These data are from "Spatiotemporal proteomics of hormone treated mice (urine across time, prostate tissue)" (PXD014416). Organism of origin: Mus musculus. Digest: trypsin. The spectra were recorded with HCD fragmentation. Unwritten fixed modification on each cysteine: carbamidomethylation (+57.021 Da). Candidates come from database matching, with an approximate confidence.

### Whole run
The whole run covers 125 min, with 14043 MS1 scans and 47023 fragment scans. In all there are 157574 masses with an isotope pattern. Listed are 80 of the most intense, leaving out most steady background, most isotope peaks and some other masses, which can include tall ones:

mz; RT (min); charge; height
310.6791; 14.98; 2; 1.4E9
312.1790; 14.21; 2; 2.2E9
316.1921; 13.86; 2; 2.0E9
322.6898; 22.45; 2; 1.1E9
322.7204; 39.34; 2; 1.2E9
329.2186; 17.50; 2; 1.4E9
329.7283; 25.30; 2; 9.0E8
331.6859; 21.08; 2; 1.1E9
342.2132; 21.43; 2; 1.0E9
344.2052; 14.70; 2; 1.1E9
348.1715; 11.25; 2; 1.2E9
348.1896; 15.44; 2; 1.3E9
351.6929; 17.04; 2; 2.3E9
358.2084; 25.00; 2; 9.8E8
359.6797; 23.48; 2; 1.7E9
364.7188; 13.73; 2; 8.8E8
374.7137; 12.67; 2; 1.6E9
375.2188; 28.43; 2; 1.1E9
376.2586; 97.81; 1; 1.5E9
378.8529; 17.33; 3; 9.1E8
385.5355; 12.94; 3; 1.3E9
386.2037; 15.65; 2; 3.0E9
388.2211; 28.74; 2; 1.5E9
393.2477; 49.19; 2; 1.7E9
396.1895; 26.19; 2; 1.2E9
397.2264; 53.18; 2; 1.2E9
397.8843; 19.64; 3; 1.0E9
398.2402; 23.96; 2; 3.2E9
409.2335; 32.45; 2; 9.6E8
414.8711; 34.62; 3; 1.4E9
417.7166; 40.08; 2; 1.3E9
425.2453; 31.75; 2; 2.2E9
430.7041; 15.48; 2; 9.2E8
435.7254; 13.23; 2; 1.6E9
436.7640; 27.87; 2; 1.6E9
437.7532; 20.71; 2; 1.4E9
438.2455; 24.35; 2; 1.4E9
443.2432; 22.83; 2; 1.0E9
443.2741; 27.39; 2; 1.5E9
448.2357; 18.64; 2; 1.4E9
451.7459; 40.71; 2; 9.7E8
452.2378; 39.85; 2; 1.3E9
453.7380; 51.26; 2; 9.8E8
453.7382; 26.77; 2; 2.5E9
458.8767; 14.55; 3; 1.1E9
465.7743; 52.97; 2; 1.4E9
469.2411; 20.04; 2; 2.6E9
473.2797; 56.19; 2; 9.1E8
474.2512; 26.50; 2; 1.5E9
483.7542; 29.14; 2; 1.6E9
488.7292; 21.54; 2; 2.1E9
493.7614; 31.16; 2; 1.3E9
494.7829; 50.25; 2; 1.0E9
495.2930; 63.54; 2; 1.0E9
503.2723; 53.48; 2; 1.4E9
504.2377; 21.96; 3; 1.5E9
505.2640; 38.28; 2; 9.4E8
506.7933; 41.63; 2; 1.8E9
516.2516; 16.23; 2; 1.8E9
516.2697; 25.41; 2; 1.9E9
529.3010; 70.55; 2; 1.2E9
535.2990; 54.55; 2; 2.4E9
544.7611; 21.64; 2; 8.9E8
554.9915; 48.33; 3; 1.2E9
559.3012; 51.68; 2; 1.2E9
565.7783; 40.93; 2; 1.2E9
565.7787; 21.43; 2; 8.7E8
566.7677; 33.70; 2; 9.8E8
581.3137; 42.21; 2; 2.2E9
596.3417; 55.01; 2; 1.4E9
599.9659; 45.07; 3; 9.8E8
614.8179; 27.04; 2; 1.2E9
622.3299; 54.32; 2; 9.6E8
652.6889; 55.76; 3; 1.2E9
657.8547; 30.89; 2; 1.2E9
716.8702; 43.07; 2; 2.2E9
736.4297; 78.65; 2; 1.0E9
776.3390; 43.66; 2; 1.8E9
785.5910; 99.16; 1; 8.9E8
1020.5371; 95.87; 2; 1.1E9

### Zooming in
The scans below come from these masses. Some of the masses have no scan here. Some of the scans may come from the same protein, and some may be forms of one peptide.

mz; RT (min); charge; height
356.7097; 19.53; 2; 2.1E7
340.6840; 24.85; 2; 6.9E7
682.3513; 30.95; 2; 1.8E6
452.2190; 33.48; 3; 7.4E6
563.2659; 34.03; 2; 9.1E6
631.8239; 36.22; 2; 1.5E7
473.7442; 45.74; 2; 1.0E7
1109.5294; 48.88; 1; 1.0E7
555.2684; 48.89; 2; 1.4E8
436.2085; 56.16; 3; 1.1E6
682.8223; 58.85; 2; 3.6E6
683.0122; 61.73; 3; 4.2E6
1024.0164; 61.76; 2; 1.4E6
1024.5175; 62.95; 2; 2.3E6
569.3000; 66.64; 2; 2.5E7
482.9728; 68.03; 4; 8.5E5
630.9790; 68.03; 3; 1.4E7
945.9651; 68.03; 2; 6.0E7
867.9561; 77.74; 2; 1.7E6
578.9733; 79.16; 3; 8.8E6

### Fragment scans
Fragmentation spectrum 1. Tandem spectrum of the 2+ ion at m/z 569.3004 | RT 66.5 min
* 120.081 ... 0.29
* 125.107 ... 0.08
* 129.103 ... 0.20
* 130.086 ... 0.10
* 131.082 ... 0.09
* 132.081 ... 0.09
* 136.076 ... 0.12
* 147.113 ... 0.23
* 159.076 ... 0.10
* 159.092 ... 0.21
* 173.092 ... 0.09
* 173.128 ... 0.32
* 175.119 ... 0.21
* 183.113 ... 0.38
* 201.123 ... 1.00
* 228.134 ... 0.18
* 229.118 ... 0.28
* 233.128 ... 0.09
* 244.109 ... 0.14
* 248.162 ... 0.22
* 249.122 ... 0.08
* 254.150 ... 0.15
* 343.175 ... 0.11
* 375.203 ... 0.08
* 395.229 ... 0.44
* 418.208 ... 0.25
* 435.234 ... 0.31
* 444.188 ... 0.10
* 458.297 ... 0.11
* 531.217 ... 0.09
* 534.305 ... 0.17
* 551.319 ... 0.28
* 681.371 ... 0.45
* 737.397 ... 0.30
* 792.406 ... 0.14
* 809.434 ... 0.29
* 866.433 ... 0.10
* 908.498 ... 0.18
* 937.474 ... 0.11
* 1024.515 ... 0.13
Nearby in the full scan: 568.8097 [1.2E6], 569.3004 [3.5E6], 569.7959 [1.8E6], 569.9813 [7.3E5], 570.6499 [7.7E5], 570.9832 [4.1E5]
Annotated peaks:
147.113,y1
248.162,y2
395.229,y3
551.319,y5
737.397,y6
866.433,y7
937.474,y8
1024.515,y9
201.123,b2
129.103,y1-H2O
130.086,y1-NH3
183.113,b2-H2O
254.150,b3-H2O
173.128,a2
131.082,internal-SA-CO
159.076,internal-SA
244.109,internal-WG
249.122,internal-FT
343.175,internal-WGV
444.188,internal-AEWG
120.081,imm F
159.092,imm W
Hits:
* LSAEWGVFTK - high, 99%

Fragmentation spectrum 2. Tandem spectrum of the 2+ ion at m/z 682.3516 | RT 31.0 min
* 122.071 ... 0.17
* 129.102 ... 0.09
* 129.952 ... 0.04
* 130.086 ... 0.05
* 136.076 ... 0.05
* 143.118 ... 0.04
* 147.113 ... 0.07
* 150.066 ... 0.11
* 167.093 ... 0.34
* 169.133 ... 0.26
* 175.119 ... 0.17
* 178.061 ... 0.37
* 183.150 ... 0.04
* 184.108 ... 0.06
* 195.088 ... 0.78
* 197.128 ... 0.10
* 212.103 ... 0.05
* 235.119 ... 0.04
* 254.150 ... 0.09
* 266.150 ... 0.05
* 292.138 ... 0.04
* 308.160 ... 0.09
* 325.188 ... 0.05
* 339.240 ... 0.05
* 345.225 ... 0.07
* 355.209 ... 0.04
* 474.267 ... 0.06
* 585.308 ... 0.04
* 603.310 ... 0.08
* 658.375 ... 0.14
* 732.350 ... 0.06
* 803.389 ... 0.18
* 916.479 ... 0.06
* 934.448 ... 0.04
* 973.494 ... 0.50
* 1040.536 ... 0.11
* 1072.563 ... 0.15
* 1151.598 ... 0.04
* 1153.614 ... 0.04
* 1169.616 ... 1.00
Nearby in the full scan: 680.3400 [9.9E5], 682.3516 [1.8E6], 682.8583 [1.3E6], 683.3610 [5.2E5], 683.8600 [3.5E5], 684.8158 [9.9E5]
Annotated peaks:
175.119,y1
345.225,y3
474.267,y4
603.310,y5
732.350,y6
803.389,y7
916.479,y8
973.494,y9
1072.563,y10
1169.616,y11
585.308,y11++
195.088,b2
292.138,b3
1151.598,y11-H2O
167.093,a2
169.133,internal-PV-CO
197.128,internal-PV
235.119,internal-HP
254.150,internal-PVG
Hits:
* GHPVGLAEEEAVR - high, 99%
Likely co-fragmented peptide: NPLGSTHPEATLK, 2+, precursor 682.86. Ions: y1 147.113, b2 212.103, b3 325.188, y6 658.375, y10 1040.536, y11 1153.614

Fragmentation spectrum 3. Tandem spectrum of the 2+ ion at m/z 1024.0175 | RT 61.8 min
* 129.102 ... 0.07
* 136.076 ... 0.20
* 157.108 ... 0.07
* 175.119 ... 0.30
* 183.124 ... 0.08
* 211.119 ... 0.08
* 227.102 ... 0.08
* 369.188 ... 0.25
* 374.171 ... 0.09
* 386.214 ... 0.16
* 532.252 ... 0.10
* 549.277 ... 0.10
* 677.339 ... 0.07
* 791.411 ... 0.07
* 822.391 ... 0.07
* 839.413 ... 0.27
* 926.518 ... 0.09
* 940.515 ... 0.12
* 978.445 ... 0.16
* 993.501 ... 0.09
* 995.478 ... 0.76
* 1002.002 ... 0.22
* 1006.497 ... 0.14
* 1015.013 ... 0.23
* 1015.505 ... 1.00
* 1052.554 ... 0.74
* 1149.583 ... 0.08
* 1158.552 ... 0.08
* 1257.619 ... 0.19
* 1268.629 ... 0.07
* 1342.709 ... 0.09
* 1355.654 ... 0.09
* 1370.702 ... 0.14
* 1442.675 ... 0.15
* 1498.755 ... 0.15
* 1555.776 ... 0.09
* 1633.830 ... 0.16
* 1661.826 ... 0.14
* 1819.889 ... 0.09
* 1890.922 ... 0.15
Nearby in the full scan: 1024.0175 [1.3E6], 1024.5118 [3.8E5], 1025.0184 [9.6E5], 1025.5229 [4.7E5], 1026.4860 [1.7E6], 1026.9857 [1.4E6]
Annotated peaks:
175.119,y1
386.214,y3
549.277,y4
677.339,y5
1052.554,y8
1268.629,y10
1355.654,y11
1442.675,y12
1555.776,y13
1819.889,y15
1890.922,y16
995.478,b9
1158.552,b10
1257.619,b11
1370.702,b12
1498.755,b13
1661.826,b14
157.108,y1-H2O
369.188,y3-NH3
532.252,y4-NH3
1149.583,y9-H2O
211.119,b2-NH3
978.445,b9-NH3
1342.709,a12
1633.830,a14
1015.013,precursor-H2O++
1015.505,precursor-NH3++
136.076,imm Y
Hits:
* RAYTLSSTDYVLQYPNR - high, 99%

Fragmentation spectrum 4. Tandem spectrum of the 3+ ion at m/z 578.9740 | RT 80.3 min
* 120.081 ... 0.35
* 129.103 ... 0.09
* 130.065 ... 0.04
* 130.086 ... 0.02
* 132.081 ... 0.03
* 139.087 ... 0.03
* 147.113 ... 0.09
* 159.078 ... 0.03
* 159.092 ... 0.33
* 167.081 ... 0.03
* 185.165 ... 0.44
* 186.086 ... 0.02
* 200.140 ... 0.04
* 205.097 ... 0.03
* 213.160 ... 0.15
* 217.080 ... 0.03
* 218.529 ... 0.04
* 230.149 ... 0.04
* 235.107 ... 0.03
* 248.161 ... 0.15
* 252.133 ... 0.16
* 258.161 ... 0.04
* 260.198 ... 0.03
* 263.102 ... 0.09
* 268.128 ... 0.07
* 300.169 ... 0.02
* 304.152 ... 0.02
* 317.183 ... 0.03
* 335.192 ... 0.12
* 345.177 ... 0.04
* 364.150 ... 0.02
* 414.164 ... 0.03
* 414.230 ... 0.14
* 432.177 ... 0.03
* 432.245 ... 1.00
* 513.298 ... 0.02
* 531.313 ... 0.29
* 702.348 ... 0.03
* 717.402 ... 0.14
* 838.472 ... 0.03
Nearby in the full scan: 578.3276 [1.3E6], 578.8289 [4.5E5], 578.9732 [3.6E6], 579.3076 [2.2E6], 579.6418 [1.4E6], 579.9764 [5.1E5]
Annotated peaks:
147.113,y1
248.161,y2
335.192,y3
432.245,y4
531.313,y5
213.160,b2
129.103,y1-H2O
130.086,y1-NH3
230.149,y2-H2O
317.183,y3-H2O
414.230,y4-H2O
513.298,y5-H2O
702.348,b7-H2O
185.165,a2
159.078,internal-TG
186.086,internal-AN
217.080,internal-DT
235.107,internal-FD-CO
263.102,internal-FD
300.169,internal-LW
364.150,internal-FDT
120.081,imm F
Hits:
* VIFDTGSANLWVPSTK - fairly high, 90%

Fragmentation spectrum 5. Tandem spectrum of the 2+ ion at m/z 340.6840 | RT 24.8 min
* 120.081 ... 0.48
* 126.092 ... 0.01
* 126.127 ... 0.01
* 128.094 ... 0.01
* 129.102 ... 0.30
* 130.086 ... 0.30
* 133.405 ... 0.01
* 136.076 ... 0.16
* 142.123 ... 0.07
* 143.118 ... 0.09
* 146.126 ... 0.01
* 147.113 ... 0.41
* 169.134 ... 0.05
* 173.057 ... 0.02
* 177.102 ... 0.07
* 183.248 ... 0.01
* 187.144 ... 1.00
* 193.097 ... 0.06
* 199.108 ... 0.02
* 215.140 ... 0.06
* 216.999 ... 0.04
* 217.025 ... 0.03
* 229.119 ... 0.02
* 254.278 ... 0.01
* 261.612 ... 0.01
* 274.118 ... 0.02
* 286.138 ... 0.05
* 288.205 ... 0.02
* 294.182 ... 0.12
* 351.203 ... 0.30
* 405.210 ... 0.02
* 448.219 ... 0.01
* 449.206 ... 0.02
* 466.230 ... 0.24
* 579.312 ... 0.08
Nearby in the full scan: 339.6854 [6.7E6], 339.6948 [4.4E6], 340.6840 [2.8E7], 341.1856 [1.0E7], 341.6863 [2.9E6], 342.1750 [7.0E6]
Annotated peaks: no ion series assigned
Hits: unidentified

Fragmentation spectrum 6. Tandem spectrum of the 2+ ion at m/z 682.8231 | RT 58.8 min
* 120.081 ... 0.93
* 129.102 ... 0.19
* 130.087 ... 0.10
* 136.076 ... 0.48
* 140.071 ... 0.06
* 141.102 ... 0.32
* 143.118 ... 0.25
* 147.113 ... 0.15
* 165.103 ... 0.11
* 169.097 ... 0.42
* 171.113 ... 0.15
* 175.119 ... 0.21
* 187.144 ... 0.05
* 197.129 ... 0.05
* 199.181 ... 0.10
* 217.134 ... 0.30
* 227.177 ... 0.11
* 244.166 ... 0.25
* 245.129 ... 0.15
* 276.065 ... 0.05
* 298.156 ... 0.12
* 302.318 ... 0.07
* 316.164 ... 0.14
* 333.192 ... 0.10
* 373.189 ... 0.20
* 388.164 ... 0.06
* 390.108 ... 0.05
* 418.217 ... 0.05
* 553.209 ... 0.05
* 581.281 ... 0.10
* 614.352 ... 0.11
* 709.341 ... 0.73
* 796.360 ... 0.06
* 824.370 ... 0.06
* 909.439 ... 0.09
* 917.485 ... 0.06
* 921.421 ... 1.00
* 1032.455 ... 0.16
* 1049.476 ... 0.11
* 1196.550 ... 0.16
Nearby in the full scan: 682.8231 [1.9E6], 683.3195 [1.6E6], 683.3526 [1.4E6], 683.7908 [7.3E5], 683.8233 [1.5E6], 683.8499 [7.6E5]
Annotated peaks:
175.119,y1
418.217,y3
581.281,y4
709.341,y6
824.370,y7
921.421,y8
1049.476,y9
1196.550,y10
169.097,b2
316.164,b3
1032.455,y9-NH3
298.156,b3-H2O
141.102,a2
217.134,internal-PF-CO
245.129,internal-PF
373.189,internal-PFQ
120.081,imm F
136.076,imm Y
Hits:
* APFQPDGAYGWR - high, 99%

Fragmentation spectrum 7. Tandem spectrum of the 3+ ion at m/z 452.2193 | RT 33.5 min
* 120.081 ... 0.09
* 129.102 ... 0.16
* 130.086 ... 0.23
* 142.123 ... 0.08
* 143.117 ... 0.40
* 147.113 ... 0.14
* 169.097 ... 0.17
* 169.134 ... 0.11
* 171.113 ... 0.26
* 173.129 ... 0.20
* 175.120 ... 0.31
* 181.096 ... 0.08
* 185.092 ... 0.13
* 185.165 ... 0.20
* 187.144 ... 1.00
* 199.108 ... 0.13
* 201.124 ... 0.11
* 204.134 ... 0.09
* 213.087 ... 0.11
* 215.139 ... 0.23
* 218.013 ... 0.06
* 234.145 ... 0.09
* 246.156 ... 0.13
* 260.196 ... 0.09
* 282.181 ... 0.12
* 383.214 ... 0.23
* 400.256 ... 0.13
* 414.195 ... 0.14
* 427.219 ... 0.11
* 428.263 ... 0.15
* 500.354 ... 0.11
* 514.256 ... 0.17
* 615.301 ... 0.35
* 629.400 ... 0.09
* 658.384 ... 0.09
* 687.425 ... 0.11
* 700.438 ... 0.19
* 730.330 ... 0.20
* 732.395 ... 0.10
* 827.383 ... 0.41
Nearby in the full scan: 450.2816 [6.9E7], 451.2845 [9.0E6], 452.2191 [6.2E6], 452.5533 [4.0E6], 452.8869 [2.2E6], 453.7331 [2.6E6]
Annotated peaks:
175.120,y1
246.156,y2
383.214,y3
514.256,y4
615.301,y5
730.330,y6
827.383,y7
414.195,y7++
199.108,b2
181.096,b2-H2O
171.113,a2
427.219,internal-PTLD
Hits:
* TPTLDPDTMHAR - high, 99%

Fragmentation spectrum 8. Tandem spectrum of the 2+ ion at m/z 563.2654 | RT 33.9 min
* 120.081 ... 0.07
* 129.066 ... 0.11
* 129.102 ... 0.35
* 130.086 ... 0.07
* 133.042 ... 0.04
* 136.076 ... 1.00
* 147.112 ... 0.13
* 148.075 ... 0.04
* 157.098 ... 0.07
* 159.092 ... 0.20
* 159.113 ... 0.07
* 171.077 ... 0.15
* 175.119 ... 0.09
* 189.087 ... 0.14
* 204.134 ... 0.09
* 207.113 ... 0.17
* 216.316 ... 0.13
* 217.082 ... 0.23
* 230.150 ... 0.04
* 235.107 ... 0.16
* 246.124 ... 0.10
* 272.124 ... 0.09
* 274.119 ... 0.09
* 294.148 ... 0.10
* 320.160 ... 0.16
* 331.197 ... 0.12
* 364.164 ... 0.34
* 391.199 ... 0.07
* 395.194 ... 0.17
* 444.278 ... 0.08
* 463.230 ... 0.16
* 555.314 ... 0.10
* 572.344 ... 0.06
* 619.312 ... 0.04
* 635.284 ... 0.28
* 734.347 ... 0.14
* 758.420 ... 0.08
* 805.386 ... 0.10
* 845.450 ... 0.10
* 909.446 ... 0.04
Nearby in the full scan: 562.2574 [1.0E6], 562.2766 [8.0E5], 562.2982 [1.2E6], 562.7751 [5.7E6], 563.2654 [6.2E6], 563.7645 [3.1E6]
Annotated peaks:
147.112,y1
294.148,y2
395.194,y3
909.446,y7
217.082,b2
129.102,y1-H2O
130.086,y1-NH3
230.150,y2-CH4SO
331.197,y3-CH4SO
444.278,y4-CH4SO
619.312,y5-NH3
758.420,y6-CH4SO
805.386,y6-NH3
845.450,y7-CH4SO
189.087,a2
159.092,imm W
Hits:
* TDSWQITM(+15.99)K - high, 99%
Likely co-fragmented peptide: GVYAVGDVCGK, 2+, precursor 562.78. Ions: b2 157.098, y2 204.134, b3 320.160, y3 364.164, b4 391.199, y4 463.230, y6 635.284, y7 734.347

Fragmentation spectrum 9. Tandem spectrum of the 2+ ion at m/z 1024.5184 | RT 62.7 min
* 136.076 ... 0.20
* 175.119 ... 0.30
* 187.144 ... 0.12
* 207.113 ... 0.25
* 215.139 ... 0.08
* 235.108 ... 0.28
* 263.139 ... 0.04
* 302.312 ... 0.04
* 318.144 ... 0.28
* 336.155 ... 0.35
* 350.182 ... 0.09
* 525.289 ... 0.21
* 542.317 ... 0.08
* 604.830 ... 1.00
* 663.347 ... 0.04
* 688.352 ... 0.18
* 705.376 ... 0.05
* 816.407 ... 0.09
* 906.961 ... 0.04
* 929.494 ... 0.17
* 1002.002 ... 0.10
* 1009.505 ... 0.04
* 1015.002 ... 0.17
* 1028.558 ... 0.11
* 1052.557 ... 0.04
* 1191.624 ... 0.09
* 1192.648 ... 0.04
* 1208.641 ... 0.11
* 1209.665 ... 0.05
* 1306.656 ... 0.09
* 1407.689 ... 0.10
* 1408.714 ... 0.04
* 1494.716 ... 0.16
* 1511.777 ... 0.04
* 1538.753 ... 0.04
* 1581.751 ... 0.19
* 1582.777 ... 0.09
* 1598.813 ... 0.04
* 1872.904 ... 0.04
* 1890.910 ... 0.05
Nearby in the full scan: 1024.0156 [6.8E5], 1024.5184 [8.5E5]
Annotated peaks:
175.119,y1
542.317,y4
705.376,y5
1208.641,y9
604.830,y9++
1511.777,y12
1598.813,y13
906.961,y15++
235.108,b2
336.155,b3
1872.904,b16
525.289,y4-NH3
688.352,y5-NH3
816.407,y6-NH3
929.494,y7-NH3
1028.558,y8-NH3
1191.624,y9-NH3
1306.656,y10-NH3
1407.689,y11-NH3
1494.716,y12-NH3
1581.751,y13-NH3
318.144,b3-H2O
207.113,a2
1015.002,precursor-H2O++
187.144,internal-TL-CO
215.139,internal-TL
263.139,internal-YV
136.076,imm Y
Hits:
* AYTLSSTDYVLQYPNRR isolated at M+1 - high, 99%

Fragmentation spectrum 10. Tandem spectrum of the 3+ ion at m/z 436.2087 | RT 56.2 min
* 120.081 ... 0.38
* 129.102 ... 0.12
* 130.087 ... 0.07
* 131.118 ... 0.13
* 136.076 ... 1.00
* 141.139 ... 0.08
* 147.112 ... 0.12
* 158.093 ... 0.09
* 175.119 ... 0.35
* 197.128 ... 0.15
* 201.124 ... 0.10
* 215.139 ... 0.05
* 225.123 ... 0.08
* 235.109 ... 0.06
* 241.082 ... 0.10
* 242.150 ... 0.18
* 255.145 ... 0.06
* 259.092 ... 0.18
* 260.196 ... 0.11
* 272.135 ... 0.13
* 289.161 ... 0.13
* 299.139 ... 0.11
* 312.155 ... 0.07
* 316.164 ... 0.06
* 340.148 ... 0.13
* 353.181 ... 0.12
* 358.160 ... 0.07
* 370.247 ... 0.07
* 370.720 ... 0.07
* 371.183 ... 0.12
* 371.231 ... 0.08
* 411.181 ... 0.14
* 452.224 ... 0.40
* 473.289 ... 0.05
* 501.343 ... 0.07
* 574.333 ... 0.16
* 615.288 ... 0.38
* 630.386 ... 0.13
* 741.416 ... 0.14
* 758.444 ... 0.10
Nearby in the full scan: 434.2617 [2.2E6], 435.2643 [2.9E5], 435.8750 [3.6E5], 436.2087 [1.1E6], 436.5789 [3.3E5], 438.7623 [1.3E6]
Annotated peaks:
175.119,y1
289.161,y2
452.224,y3
615.288,y4
259.092,b2
358.160,b3
158.093,y1-NH3
272.135,y2-NH3
241.082,b2-H2O
340.148,b3-H2O
235.109,internal-FS
120.081,imm F
136.076,imm Y
Hits:
* EEVFSVYYNR isolated at M+1 - high, 99%

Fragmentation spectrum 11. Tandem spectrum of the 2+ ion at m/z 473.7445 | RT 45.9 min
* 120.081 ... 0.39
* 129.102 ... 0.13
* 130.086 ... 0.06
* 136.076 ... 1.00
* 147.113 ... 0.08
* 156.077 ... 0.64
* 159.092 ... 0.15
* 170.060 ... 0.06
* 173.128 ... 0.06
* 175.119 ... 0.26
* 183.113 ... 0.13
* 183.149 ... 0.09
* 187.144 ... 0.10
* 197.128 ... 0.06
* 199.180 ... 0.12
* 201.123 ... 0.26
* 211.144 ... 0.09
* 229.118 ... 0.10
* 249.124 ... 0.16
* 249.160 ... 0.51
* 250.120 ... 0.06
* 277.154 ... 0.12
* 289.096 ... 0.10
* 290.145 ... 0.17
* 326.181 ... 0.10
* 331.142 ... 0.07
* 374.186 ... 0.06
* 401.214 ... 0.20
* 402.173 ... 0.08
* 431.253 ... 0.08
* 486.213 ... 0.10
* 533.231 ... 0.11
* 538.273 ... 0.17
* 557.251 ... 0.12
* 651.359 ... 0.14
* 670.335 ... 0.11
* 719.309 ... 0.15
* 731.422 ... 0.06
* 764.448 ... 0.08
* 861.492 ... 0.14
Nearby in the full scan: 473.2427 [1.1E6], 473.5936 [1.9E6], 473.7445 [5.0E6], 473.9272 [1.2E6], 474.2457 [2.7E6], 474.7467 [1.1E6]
Annotated peaks:
156.077,y1
326.181,y3
486.213,y4
557.251,y5
670.335,y6
277.154,b2
249.160,a2
289.096,internal-ACG
331.142,internal-CGI
136.076,imm Y
Hits:
* LYLACGIH - high, 99%

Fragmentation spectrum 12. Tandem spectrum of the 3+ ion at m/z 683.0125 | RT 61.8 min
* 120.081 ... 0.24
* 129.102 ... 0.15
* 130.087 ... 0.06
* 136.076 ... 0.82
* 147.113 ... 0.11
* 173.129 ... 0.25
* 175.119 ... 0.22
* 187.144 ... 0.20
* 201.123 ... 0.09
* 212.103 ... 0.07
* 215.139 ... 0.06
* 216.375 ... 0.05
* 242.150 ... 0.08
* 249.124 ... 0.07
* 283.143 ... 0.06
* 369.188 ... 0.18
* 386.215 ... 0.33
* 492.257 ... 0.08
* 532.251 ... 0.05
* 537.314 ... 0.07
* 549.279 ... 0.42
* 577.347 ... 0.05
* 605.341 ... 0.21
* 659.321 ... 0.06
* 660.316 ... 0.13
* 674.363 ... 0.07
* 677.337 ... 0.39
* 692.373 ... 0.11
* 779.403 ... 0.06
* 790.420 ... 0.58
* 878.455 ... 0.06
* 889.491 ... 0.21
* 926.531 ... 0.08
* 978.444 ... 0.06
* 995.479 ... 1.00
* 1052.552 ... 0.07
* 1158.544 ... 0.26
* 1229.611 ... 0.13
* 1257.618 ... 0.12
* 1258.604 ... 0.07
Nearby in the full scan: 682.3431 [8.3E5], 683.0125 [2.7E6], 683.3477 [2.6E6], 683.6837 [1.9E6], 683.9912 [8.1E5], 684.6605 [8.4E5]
Same neutral mass as scan 3, in a different charge state and at about the same time. Recurring here: that scan's b9, b10, b11, y1, y3, y4, y5 and y8.
Annotated peaks:
175.119,y1
386.215,y3
549.279,y4
677.337,y5
790.420,y6
889.491,y7
1052.552,y8
492.257,b4
605.341,b5
692.373,b6
779.403,b7
995.479,b9
1158.544,b10
1257.618,b11
369.188,y3-NH3
532.251,y4-NH3
660.316,y5-NH3
674.363,b6-H2O
978.444,b9-NH3
577.347,a5
1229.611,a11
173.129,internal-LS-CO
187.144,internal-TL-CO
201.123,internal-LS
212.103,internal-PN
215.139,internal-TL
242.150,internal-LQ
136.076,imm Y
Hits:
* RAYTLSSTDYVLQYPNR - high, 99%

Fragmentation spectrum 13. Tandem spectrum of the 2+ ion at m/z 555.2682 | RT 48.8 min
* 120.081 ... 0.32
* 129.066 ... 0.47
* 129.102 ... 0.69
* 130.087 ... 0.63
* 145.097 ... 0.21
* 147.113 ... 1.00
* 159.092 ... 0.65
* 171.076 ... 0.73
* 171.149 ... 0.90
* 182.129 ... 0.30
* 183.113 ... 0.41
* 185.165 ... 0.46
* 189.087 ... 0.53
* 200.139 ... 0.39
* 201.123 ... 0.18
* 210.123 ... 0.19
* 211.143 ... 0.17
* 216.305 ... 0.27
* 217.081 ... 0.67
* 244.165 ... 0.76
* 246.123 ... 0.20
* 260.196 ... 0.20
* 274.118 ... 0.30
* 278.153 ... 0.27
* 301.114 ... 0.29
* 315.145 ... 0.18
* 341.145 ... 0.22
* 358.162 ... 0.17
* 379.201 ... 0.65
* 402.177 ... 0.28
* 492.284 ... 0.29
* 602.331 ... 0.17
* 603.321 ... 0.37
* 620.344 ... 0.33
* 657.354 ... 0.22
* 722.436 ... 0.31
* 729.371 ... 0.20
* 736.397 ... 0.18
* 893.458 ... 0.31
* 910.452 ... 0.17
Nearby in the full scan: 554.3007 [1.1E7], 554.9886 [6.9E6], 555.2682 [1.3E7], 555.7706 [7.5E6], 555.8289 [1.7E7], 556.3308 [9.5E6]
Against scan 8, this peptide measures about 15.99 Da lighter. Recurring here: that scan's b2 and y1. Moved by the same mass: scan 8's y2 to 278.153, y3 to 379.201, y7 to 893.458.
Annotated peaks:
147.113,y1
278.153,y2
379.201,y3
492.284,y4
620.344,y5
893.458,y7
217.081,b2
129.102,y1-H2O
130.087,y1-NH3
602.331,y5-H2O
603.321,y5-NH3
189.087,a2
402.177,internal-SWQ
159.092,imm W
Hits:
* TDSWQITMK - high, 99%

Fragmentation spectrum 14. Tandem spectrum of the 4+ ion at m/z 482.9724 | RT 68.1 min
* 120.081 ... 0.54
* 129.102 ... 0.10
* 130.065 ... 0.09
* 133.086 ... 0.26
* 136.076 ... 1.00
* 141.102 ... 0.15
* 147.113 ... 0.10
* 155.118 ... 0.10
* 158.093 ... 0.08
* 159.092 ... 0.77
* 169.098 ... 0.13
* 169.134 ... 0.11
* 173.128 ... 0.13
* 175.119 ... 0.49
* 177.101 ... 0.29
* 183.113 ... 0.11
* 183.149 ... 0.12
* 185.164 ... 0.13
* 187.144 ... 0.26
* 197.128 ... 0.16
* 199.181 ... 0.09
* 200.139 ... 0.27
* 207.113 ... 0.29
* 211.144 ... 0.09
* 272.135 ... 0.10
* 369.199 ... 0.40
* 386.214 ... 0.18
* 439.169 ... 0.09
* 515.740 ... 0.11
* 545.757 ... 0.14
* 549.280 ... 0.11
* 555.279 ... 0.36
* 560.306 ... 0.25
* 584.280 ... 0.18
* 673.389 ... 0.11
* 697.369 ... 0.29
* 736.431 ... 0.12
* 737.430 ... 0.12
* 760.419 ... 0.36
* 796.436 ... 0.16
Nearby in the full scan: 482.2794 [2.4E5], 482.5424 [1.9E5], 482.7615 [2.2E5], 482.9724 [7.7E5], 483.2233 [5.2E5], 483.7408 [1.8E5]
Annotated peaks:
175.119,y1
386.214,y3
549.280,y4
158.093,y1-NH3
272.135,y2-NH3
207.113,a2
136.076,imm Y
Hits:
* AYTLSSTDYVLQYPNR plus a calcium ion in place of two protons (+37.947 Da), site not determined - low, 40%
* another sequence or form - low, 60%

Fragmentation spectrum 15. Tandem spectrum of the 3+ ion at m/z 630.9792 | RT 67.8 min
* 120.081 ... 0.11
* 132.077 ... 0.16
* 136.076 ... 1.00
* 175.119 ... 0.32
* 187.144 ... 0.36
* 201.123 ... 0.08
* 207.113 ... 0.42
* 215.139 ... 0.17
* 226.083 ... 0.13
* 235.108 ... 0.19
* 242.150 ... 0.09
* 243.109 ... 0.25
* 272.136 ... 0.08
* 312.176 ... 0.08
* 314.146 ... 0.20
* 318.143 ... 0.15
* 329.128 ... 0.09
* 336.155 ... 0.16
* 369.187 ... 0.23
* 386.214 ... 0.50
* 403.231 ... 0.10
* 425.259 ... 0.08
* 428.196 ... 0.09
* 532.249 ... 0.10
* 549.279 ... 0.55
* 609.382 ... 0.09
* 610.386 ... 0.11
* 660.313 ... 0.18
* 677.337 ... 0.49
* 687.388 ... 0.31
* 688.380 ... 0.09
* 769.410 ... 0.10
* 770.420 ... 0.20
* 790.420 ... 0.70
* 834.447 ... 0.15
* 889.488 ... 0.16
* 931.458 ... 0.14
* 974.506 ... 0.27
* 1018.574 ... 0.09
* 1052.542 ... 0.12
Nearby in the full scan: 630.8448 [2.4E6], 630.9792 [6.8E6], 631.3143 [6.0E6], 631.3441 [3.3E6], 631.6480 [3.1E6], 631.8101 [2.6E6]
Against scan 12, the neutral mass is about 156.10 Da lighter. Shared peaks include scan 12's y1, y3, y4, y5, y6, y7 and y8. Moved by the same mass: that scan's b4 to 336.155 (b3 here).
Annotated peaks:
175.119,y1
386.214,y3
549.279,y4
677.337,y5
790.420,y6
889.488,y7
1052.542,y8
235.108,b2
336.155,b3
272.136,y2-NH3
369.187,y3-NH3
532.249,y4-NH3
660.313,y5-NH3
318.143,b3-H2O
207.113,a2
187.144,internal-TL-CO
201.123,internal-LS
215.139,internal-TL
242.150,internal-LQ
136.076,imm Y
Hits:
* AYTLSSTDYVLQYPNR - high, 99%

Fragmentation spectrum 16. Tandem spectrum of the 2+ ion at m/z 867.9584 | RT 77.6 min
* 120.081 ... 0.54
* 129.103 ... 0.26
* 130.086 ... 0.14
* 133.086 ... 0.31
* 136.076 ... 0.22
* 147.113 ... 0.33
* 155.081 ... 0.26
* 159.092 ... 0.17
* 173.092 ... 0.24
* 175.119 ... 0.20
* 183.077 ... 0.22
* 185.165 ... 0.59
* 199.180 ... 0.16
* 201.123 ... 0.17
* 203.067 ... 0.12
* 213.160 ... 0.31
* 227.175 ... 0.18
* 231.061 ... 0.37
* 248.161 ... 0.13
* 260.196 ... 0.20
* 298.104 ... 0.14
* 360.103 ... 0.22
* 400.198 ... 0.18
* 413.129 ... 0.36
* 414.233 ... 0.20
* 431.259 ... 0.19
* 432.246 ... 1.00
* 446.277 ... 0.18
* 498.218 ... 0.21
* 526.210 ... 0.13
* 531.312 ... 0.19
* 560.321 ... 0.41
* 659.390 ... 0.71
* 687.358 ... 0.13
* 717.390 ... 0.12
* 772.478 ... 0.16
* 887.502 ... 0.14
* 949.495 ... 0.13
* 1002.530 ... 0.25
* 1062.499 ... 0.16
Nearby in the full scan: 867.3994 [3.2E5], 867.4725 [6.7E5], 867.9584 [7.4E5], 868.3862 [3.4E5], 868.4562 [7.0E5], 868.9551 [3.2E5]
Same neutral mass as scan 4, at another charge, but 3 min earlier. Shared peaks include that scan's b2, y1, y2, y4 and y5.
Annotated peaks:
147.113,y1
248.161,y2
432.246,y4
531.312,y5
717.390,y6
213.160,b2
129.103,y1-H2O
130.086,y1-NH3
414.233,y4-H2O
185.165,a2
120.081,imm F
159.092,imm W
Hits:
* VIFDTGSANLWVPSTK - fairly high, 90%

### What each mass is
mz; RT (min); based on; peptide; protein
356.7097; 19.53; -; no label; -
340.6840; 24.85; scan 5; no label; -
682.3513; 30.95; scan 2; GHPVGLAEEEAVR; Trim14
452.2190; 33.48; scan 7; TPTLDPDTMHAR; Trim14
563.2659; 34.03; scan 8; TDSWQITM(+15.99)K; Ren1 (or a close relative)
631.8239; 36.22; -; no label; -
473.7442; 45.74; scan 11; LYLACGIH; Ren1 (or a close relative)
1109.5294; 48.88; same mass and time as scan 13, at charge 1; TDSWQITMK; Ren1 (or a close relative)
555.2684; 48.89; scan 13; TDSWQITMK; Ren1 (or a close relative)
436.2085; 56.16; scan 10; EEVFSVYYNR isolated at M+1; Ren1
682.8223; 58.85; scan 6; APFQPDGAYGWR; Trim14
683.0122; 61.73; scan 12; RAYTLSSTDYVLQYPNR; Ren1 (or a close relative)
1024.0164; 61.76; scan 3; RAYTLSSTDYVLQYPNR; Ren1 (or a close relative)
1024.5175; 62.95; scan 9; AYTLSSTDYVLQYPNRR isolated at M+1; Ren1 (or a close relative)
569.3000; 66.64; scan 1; LSAEWGVFTK; Ren1
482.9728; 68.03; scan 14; AYTLSSTDYVLQYPNR, carrying a calcium ion in place of two protons (+37.947 Da) at an undetermined site (only a guess); Ren1 (or a close relative), if the peptide is right
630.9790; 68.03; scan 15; AYTLSSTDYVLQYPNR; Ren1 (or a close relative)
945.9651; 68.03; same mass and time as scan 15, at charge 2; AYTLSSTDYVLQYPNR; Ren1 (or a close relative)
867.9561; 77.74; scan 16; VIFDTGSANLWVPSTK; Ren1 (or a close relative)
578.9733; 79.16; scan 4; VIFDTGSANLWVPSTK; Ren1 (or a close relative)

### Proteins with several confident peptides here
- Scans 1, 3, 4, 8, 9, 10, 11, 12, 13, 15 and 16: 8 peptides of Renin-1 (Ren1, P06281). These scans cover residues 54-63, 99-114, 118-125, 219-228, 259-267 and 337-354 of its 402 residues. 6 of the peptides could also come from a close relative. Scan 14 may belong here too.
- Scans 2, 6 and 7: 3 peptides of Tripartite motif-containing protein 14 (Trim14, Q8BVW3). These scans cover residues 10-21, 53-65 and 266-277 of its 440 residues.